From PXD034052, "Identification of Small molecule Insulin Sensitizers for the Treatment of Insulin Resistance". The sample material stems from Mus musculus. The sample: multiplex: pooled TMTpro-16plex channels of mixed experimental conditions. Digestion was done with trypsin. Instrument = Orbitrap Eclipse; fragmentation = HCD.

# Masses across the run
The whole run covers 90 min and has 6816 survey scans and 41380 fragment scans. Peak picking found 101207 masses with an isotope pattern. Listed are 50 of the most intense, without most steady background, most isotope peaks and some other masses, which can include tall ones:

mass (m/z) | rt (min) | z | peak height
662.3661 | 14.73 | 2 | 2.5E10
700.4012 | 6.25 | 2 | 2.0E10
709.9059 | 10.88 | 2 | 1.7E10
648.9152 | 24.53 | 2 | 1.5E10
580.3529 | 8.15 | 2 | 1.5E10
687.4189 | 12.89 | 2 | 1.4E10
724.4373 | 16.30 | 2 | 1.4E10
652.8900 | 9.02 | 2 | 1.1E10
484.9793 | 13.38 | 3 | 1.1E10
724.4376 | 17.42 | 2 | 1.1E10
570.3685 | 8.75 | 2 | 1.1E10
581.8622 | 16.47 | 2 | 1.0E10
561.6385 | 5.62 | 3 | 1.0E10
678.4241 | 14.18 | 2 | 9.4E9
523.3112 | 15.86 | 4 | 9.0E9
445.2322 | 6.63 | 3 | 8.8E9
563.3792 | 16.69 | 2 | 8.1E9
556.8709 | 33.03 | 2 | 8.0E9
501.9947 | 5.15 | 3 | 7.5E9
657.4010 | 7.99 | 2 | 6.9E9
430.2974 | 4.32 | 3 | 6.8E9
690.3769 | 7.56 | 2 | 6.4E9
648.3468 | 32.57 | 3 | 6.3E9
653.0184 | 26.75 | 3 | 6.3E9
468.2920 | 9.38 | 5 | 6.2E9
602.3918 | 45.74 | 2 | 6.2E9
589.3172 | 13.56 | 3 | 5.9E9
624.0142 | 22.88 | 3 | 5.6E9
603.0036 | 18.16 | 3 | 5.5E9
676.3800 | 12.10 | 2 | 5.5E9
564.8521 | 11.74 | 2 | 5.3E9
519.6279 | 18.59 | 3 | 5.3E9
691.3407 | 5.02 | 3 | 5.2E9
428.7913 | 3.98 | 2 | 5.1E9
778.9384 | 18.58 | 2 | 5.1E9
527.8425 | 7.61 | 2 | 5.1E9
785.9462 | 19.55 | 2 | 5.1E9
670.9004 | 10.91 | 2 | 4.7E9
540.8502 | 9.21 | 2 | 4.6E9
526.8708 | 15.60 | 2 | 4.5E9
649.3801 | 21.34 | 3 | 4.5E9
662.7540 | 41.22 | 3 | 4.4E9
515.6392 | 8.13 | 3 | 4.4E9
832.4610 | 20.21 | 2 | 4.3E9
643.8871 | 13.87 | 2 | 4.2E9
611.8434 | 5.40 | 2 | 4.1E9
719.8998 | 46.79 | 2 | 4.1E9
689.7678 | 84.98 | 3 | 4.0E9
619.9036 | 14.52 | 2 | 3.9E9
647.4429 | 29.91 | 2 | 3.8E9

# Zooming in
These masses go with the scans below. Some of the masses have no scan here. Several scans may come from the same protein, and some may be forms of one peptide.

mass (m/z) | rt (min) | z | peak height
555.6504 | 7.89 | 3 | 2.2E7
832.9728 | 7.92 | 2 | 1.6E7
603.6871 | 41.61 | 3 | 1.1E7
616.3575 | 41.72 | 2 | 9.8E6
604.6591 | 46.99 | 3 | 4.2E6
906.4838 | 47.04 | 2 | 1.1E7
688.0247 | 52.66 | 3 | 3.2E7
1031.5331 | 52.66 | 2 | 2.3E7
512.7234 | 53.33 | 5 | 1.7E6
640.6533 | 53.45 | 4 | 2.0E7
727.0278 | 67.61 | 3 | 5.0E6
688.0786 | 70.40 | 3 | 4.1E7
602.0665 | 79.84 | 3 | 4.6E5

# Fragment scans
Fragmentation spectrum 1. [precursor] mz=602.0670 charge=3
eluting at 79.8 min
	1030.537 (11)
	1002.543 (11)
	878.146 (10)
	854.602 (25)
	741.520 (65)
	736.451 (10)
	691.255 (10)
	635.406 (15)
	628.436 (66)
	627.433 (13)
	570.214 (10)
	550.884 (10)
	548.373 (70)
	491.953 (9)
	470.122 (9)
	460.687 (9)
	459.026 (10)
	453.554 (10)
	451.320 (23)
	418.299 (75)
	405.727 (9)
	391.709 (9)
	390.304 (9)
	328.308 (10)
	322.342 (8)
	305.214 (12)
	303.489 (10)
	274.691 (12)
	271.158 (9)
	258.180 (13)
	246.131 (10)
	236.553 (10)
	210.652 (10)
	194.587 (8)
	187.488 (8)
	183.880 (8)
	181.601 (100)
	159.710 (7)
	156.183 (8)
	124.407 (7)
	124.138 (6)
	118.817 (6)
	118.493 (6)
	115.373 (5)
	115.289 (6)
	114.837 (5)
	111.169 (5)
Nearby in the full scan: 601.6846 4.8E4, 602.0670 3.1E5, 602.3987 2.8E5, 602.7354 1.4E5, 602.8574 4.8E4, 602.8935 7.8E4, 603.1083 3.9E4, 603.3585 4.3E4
Matches:
  [TMTpro]-IPLILLTTSPK[TMTpro]	99%
Source protein: NADH-ubiquinone oxidoreductase chain 4 (Mtnd4, P03911)
Ion assignments: 274.691 = y2++; 305.214 = cleaved tag; 390.304 = a1; 418.299 = b1; 451.320 = y1; 548.373 = y2; 628.436 = b3; 635.406 = y3; 736.451 = y4; 741.520 = b4; 854.602 = b5

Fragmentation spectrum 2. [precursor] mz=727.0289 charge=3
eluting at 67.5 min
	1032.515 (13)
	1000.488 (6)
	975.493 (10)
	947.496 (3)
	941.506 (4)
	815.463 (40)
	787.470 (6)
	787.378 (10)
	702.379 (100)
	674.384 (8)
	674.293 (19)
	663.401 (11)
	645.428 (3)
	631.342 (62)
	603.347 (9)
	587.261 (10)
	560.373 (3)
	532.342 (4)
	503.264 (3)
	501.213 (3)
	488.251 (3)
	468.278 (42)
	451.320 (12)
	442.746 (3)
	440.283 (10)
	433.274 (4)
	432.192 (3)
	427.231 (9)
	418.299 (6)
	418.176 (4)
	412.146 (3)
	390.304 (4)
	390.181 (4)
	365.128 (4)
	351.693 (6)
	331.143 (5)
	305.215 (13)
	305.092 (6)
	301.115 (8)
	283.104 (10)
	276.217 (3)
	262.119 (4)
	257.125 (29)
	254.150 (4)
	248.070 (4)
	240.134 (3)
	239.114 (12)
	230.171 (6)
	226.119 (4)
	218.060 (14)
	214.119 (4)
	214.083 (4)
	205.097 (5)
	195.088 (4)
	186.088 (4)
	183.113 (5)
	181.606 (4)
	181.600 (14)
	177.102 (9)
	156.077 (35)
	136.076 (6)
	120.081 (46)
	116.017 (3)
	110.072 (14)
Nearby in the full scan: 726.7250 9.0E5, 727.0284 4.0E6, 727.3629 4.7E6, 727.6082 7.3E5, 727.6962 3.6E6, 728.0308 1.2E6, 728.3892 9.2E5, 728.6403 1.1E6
Matches:
  [TMTpro]-YYALC[Carbamidomethyl]GFGGVLSC[Carbamidomethyl]GLTH	99%
Source protein: Solute carrier family 25 member 3 (Slc25a3, Q8VEM8)
Ion assignments: 110.072 = immonium H; 120.081 = immonium F; 136.076 = immonium Y; 156.077 = y1; 177.102 = internal-GF-CO; 205.097 = internal-GF; 214.119 = y4++; 218.060 = internal-C[Carbamidomethyl]G; 239.114 = y2-H2O; 248.070 = internal-SC[Carbamidomethyl]; 257.125 = y2; 262.119 = internal-GFG; 305.092 = internal-SC[Carbamidomethyl]G; 305.215 = cleaved tag; 331.143 = internal-LC[Carbamidomethyl]G; 365.128 = internal-C[Carbamidomethyl]GF; 418.176 = internal-LSC[Carbamidomethyl]G; 427.231 = y4; 432.192 = internal-C[Carbamidomethyl]GLT; 440.283 = a1; 468.278 = b1; 587.261 = y5; 603.347 = a2; 631.342 = b2; 674.293 = y6; 674.384 = a3; 702.379 = b3; 787.378 = y7; 787.470 = a4; 815.463 = b4; 947.496 = a5; 975.493 = b5; 1000.488 = y10; 1032.515 = b6

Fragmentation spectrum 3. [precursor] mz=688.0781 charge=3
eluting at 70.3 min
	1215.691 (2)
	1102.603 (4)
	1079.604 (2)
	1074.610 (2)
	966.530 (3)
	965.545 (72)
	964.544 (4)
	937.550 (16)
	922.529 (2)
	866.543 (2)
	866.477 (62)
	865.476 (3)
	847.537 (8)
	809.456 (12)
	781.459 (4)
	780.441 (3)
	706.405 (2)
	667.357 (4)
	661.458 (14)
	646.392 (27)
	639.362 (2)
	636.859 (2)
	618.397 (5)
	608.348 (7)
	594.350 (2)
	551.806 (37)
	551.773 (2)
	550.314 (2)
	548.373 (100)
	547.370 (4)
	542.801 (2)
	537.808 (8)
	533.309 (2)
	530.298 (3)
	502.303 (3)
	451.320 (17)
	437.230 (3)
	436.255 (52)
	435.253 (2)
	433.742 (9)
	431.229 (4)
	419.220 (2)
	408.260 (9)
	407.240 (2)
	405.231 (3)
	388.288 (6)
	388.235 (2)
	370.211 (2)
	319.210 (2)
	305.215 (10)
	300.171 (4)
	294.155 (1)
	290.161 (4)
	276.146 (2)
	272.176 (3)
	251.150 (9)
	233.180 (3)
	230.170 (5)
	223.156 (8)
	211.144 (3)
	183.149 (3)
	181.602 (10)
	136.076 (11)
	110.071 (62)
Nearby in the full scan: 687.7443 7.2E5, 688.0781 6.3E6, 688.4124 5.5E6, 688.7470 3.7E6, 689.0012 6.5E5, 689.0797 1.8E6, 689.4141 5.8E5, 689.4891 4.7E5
Matches:
  [TMTpro]-MPLYGVHLWLPK[TMTpro]	99%
Source protein: NADH-ubiquinone oxidoreductase chain 4 (Mtnd4, P03911)
Ion assignments: 110.071 = immonium H; 136.076 = immonium Y; 183.149 = internal-PL-CO; 211.144 = internal-PL; 223.156 = internal-HL-CO; 251.150 = internal-HL; 272.176 = internal-LW-CO; 294.155 = internal-GVH; 300.171 = internal-LW; 305.215 = cleaved tag; 407.240 = internal-GVHL; 408.260 = a1; 431.229 = internal-PLYG; 436.255 = b1; 437.230 = internal-HLW; 451.320 = y1; 530.298 = internal-PLYGV; 533.309 = b2; 542.801 = b7-H2O++; 548.373 = y2; 550.314 = internal-HLWL; 551.806 = b7++; 608.348 = b8++; 618.397 = a3; 646.392 = b3; 661.458 = y3; 667.357 = internal-PLYGVH; 781.459 = a4; 809.456 = b4; 847.537 = y4; 866.477 = b5; 937.550 = a6; 965.545 = b6; 1074.610 = a7; 1102.603 = b7; 1215.691 = b8

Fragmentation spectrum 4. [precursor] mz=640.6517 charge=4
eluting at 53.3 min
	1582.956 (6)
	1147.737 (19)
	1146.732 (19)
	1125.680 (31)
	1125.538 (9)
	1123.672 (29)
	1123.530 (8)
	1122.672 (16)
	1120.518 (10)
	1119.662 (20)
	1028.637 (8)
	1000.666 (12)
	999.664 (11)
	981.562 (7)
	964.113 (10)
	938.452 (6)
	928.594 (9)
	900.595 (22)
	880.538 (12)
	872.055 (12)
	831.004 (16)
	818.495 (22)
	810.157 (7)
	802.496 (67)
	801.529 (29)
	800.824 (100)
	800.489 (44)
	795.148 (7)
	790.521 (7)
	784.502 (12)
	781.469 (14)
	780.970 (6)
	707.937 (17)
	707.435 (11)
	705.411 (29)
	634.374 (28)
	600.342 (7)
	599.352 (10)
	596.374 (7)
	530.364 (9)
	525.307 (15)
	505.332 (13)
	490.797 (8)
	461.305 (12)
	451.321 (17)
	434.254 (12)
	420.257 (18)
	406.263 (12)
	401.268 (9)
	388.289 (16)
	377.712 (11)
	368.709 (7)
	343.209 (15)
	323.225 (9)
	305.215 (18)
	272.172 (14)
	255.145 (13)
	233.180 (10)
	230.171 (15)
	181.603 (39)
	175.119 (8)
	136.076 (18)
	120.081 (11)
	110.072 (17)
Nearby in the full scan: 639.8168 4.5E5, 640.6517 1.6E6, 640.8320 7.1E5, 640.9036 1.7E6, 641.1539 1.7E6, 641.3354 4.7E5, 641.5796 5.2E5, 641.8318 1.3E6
Matches:
  [TMTpro]-TVEALYK[TMTpro]FVVPK[TMTpro]PR	99%
Source protein: Solute carrier family 25 member 3 (Slc25a3, Q8VEM8)
Ion assignments: 120.081 = immonium F; 136.076 = immonium Y; 175.119 = y1; 255.145 = y2-NH3; 272.172 = y2; 305.215 = cleaved tag; 401.268 = y4++; 406.263 = b1; 505.332 = b2; 634.374 = b3; 705.411 = b4; 707.435 = b7++; 707.937 = b7++ M+1; 780.970 = b8++; 784.502 = y4-NH3; 800.489 = b5-H2O; 801.529 = y4; 818.495 = b5; 900.595 = y5; 981.562 = b6; 999.664 = y6; 1000.666 = y6 M+1; 1146.732 = y7; 1147.737 = y7 M+1

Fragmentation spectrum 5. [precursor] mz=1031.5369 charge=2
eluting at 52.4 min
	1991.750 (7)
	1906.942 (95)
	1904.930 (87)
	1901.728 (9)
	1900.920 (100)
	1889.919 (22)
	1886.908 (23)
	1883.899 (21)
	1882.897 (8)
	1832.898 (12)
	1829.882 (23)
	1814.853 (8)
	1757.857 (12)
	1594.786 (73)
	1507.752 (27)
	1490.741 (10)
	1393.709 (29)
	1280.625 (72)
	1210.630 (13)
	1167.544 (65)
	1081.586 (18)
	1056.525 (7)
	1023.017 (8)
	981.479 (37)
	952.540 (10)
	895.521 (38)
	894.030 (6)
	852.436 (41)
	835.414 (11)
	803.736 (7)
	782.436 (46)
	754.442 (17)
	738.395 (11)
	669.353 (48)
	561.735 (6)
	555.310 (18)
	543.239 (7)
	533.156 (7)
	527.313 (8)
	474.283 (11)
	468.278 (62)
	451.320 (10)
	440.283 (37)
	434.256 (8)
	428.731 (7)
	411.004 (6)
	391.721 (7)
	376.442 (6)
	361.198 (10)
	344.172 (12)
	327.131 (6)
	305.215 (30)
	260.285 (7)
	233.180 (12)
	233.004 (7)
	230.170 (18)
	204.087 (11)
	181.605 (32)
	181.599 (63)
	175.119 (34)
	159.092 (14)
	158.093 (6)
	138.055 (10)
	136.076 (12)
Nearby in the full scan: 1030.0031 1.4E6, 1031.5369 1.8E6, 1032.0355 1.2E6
Matches:
  [TMTpro]-YSNILGEENTYLWR	99%
Source protein: Solute carrier family 25 member 3 (Slc25a3, Q8VEM8)
Ion assignments: 136.076 = immonium Y; 158.093 = y1-NH3; 159.092 = immonium W; 175.119 = y1; 305.215 = cleaved tag; 344.172 = y2-NH3; 361.198 = y2; 440.283 = a1; 468.278 = b1; 474.283 = y3; 527.313 = a2; 555.310 = b2; 669.353 = b3; 738.395 = y5; 754.442 = a4; 782.436 = b4; 835.414 = y6-NH3; 852.436 = y6; 895.521 = b5; 952.540 = b6; 981.479 = y7; 1023.017 = p-NH3++; 1081.586 = b7; 1167.544 = y9; 1210.630 = b8; 1280.625 = y10; 1393.709 = y11; 1507.752 = y12; 1594.786 = y13

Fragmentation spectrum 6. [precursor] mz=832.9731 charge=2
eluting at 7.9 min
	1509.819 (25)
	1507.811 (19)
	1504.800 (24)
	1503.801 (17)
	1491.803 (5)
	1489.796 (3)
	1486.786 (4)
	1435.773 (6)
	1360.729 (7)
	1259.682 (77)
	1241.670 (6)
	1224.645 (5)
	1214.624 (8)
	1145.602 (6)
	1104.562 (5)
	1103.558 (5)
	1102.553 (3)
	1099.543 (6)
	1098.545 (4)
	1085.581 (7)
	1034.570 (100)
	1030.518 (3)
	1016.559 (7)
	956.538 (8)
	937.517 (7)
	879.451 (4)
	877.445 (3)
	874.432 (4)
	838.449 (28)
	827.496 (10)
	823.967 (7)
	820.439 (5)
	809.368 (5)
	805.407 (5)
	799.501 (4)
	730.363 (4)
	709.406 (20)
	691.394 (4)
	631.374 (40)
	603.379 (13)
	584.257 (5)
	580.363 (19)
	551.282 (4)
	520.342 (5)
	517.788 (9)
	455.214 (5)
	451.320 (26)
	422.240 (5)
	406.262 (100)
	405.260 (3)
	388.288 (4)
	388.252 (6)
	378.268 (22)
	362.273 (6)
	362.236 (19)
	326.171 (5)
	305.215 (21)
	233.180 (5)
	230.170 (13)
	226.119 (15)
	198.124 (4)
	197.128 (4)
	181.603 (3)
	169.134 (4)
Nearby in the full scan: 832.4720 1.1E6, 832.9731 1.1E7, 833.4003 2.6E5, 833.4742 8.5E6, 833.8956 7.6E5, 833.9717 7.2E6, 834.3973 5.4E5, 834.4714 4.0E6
Matches:
  [TMTpro]-TPQPVEEEK[TMTpro]	99%
Source protein: Small integral membrane protein 12 (Smim12, Q78RX3)
Ion assignments: 169.134 = internal-PV-CO; 197.128 = internal-PV; 198.124 = internal-PQ-CO; 226.119 = internal-PQ; 305.215 = cleaved tag; 326.171 = internal-PVE; 378.268 = a1; 406.262 = b1; 422.240 = internal-PQPV; 451.320 = y1; 455.214 = internal-PVEE; 517.788 = y6++; 551.282 = internal-PQPVE; 580.363 = y2; 584.257 = internal-PVEEE; 603.379 = a3; 631.374 = b3; 691.394 = y3-H2O; 709.406 = y3; 799.501 = a5; 820.439 = y4-H2O; 823.967 = p-H2O++; 827.496 = b5; 838.449 = y4; 937.517 = y5; 956.538 = b6; 1016.559 = y6-H2O; 1034.570 = y6; 1085.581 = b7; 1145.602 = y7-NH3; 1214.624 = b8; 1241.670 = y8-H2O; 1259.682 = y8

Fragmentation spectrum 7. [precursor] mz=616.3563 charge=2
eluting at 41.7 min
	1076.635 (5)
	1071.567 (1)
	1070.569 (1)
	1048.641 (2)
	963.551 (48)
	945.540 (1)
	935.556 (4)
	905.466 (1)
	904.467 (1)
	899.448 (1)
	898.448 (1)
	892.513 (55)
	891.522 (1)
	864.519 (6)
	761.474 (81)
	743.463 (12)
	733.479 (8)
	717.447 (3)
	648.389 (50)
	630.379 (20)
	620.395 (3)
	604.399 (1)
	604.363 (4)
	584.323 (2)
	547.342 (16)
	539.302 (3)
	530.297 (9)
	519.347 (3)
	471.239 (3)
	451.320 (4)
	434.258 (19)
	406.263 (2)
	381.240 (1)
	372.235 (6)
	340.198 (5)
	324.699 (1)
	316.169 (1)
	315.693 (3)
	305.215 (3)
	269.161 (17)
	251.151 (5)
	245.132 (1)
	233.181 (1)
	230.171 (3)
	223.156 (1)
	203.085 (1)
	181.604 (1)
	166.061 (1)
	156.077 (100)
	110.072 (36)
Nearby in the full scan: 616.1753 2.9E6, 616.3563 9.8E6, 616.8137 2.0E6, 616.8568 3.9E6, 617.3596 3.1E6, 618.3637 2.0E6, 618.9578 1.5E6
Matches:
  [TMTpro]-ELTLMALH	99%
Source protein: NADH-ubiquinone oxidoreductase chain 4 (Mtnd4, P03911)
Ion assignments: 110.072 = immonium H; 156.077 = y1; 203.085 = internal-MA; 245.132 = internal-LM; 251.151 = y2-H2O; 269.161 = y2; 305.215 = cleaved tag; 316.169 = internal-LMA; 340.198 = y3; 406.263 = a1; 434.258 = b1; 471.239 = y4; 519.347 = a2; 547.342 = b2; 584.323 = y5; 620.395 = a3; 630.379 = b3-H2O; 648.389 = b3; 733.479 = a4; 743.463 = b4-H2O; 761.474 = b4; 864.519 = a5; 892.513 = b5; 935.556 = a6; 945.540 = b6-H2O; 963.551 = b6; 1048.641 = a7; 1076.635 = b7

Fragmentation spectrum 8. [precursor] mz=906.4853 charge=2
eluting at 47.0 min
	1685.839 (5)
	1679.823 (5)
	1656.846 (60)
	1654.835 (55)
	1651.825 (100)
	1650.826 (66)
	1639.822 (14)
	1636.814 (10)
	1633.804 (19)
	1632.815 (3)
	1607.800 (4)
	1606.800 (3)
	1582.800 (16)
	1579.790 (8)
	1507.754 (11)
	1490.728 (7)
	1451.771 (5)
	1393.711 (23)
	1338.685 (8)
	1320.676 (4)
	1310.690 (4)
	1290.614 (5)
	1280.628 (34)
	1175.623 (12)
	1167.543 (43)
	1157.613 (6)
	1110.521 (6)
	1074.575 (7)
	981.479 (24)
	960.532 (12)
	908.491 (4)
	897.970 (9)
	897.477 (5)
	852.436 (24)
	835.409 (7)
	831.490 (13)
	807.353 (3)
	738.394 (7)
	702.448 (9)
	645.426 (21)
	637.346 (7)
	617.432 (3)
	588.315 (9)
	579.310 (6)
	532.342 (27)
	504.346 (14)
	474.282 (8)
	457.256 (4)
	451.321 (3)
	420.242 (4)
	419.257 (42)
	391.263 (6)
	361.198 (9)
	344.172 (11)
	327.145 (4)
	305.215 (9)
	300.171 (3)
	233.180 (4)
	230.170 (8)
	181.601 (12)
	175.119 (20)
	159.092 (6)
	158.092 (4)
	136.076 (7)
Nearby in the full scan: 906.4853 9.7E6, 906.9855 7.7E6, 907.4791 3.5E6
Against scan 5, the neutral mass is about 250.10 Da lighter. The peaks in common include scan 5's y2, y3, y5, y6, y7, y9, y10 and y11. Shifted by that mass: that scan's b3 to 419.257 (b1 here), b4 to 532.342 (b2 here), b5 to 645.426 (b3 here), b6 to 702.448 (b4 here), b7 to 831.490 (b5 here).
Matches:
  [TMTpro]-NILGEENTYLWR	99%
Source protein: Solute carrier family 25 member 3 (Slc25a3, Q8VEM8)
Ion assignments: 136.076 = immonium Y; 158.092 = y1-NH3; 159.092 = immonium W; 175.119 = y1; 300.171 = internal-LW; 305.215 = cleaved tag; 344.172 = y2-NH3; 361.198 = y2; 391.263 = a1; 419.257 = b1; 457.256 = y3-NH3; 474.282 = y3; 504.346 = a2; 532.342 = b2; 617.432 = a3; 637.346 = y4; 645.426 = b3; 702.448 = b4; 738.394 = y5; 831.490 = b5; 835.409 = y6-NH3; 852.436 = y6; 897.477 = p-H2O++; 897.970 = p-NH3++; 960.532 = b6; 981.479 = y7; 1074.575 = b7; 1110.521 = y8; 1157.613 = b8-H2O; 1167.543 = y9; 1175.623 = b8; 1280.628 = y10; 1310.690 = a9; 1320.676 = b9-H2O; 1338.685 = b9; 1393.711 = y11; 1451.771 = b10

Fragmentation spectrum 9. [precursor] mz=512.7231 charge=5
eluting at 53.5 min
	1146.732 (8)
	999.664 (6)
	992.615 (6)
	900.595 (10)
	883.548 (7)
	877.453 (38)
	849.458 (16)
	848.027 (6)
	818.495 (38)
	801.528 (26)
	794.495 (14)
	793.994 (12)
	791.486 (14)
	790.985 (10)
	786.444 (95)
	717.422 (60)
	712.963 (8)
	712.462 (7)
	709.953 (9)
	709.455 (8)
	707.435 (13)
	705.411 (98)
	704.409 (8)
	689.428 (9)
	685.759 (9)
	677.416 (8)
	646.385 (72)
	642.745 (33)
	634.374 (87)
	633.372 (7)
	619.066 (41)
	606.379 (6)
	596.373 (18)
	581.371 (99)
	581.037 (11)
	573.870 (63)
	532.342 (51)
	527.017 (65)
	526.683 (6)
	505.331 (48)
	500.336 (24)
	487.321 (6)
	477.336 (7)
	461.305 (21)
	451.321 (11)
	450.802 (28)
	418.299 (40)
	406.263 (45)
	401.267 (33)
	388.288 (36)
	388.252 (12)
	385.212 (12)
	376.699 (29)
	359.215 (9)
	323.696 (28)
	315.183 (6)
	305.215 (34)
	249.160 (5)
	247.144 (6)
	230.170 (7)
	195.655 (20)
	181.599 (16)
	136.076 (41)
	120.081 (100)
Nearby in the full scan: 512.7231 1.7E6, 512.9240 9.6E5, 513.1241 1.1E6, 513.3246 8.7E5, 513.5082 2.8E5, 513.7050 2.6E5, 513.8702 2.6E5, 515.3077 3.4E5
Same neutral mass as scan 4, in a different charge state and at about the same time. Shared peaks include that scan's b4, b5, b7++, y4, y4++, y5, y6 and y7.
Matches:
  [TMTpro]-TVEALYK[TMTpro]FVVPK[TMTpro]PR	99%
Source protein: Solute carrier family 25 member 3 (Slc25a3, Q8VEM8)
Ion assignments: 120.081 = immonium F; 136.076 = immonium Y; 247.144 = internal-FV; 305.215 = cleaved tag; 401.267 = y4++; 406.263 = b1; 450.802 = y5++; 477.336 = a2; 487.321 = b2-H2O; 500.336 = y6++; 505.331 = b2; 527.017 = y8+++; 573.870 = y7++; 581.371 = y9+++; 596.373 = internal-YK[TMTpro]; 606.379 = a3; 619.066 = y10+++; 634.374 = b3; 642.745 = y11+++; 677.416 = a4; 685.759 = y12+++; 705.411 = b4; 707.435 = b7++; 709.455 = internal-LYK[TMTpro]; 801.528 = y4; 818.495 = b5; 900.595 = y5; 999.664 = y6; 1146.732 = y7

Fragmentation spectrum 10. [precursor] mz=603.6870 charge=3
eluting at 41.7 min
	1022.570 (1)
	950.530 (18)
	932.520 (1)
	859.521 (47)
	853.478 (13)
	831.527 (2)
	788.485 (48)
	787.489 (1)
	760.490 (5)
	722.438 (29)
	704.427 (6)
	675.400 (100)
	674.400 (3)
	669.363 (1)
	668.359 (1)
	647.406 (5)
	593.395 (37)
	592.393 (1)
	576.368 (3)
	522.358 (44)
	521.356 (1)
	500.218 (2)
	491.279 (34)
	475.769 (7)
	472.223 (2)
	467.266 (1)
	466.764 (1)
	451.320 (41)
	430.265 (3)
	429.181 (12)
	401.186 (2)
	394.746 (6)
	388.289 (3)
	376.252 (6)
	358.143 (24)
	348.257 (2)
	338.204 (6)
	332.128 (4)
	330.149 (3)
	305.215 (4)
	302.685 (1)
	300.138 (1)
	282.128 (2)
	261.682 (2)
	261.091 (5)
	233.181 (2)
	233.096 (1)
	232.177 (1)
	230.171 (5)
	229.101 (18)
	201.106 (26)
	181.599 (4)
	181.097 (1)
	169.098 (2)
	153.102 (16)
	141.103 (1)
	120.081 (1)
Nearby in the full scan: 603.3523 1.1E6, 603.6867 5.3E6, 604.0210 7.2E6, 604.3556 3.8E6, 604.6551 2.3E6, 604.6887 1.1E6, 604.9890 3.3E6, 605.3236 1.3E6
Matches:
  [TMTpro]-ADIALAPMEAAK[TMTpro]	99%
Source protein: Solute carrier family 25 member 3 (Slc25a3, Q8VEM8)
Ion assignments: 141.103 = internal-AP-CO; 169.098 = internal-AP; 201.106 = internal-PM-CO; 229.101 = internal-PM; 233.096 = internal-ME-CO; 261.091 = internal-ME; 261.682 = y2++; 300.138 = internal-APM; 305.215 = cleaved tag; 332.128 = internal-MEA; 348.257 = a1; 358.143 = internal-PME; 376.252 = b1; 429.181 = internal-APME; 451.320 = y1; 466.764 = y6-H2O++; 467.266 = y6-H2O++ M+1; 475.769 = y6++; 491.279 = b2; 500.218 = internal-PMEAA; 522.358 = y2; 576.368 = a3; 593.395 = y3; 647.406 = a4; 675.400 = b4; 704.427 = y4-H2O; 722.438 = y4; 760.490 = a5; 788.485 = b5; 831.527 = a6; 853.478 = y5; 859.521 = b6; 932.520 = y6-H2O; 950.530 = y6

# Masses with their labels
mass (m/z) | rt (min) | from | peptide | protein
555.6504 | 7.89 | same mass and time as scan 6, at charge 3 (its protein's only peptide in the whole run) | [TMTpro]-TPQPVEEEK[TMTpro] | Smim12 (rests on one peptide)
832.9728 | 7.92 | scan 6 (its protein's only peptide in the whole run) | [TMTpro]-TPQPVEEEK[TMTpro] | Smim12 (rests on one peptide)
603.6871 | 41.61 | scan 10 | [TMTpro]-ADIALAPMEAAK[TMTpro] | Slc25a3
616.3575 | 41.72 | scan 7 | [TMTpro]-ELTLMALH | Mtnd4
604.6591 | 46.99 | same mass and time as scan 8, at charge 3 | [TMTpro]-NILGEENTYLWR | Slc25a3
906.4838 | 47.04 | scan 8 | [TMTpro]-NILGEENTYLWR | Slc25a3
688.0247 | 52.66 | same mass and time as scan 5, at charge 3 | [TMTpro]-YSNILGEENTYLWR | Slc25a3
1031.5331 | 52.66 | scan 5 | [TMTpro]-YSNILGEENTYLWR | Slc25a3
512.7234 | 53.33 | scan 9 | [TMTpro]-TVEALYK[TMTpro]FVVPK[TMTpro]PR | Slc25a3
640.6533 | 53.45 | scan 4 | [TMTpro]-TVEALYK[TMTpro]FVVPK[TMTpro]PR | Slc25a3
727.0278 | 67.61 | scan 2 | [TMTpro]-YYALC[Carbamidomethyl]GFGGVLSC[Carbamidomethyl]GLTH | Slc25a3
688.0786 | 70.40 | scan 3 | [TMTpro]-MPLYGVHLWLPK[TMTpro] | Mtnd4
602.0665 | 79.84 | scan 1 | [TMTpro]-IPLILLTTSPK[TMTpro] | Mtnd4

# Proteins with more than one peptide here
- Scans 1, 3 and 7: 3 peptides of NADH-ubiquinone oxidoreductase chain 4 (Mtnd4, P03911). These scans cover residues 207-218, 433-440 and 442-452 of its 459 residues.
- Scans 2, 4, 5, 8, 9 and 10: 5 peptides of Solute carrier family 25 member 3 (Slc25a3, Q8VEM8). These scans cover residues 59-75, 143-156, 171-182 and 236-249 of its 357 residues.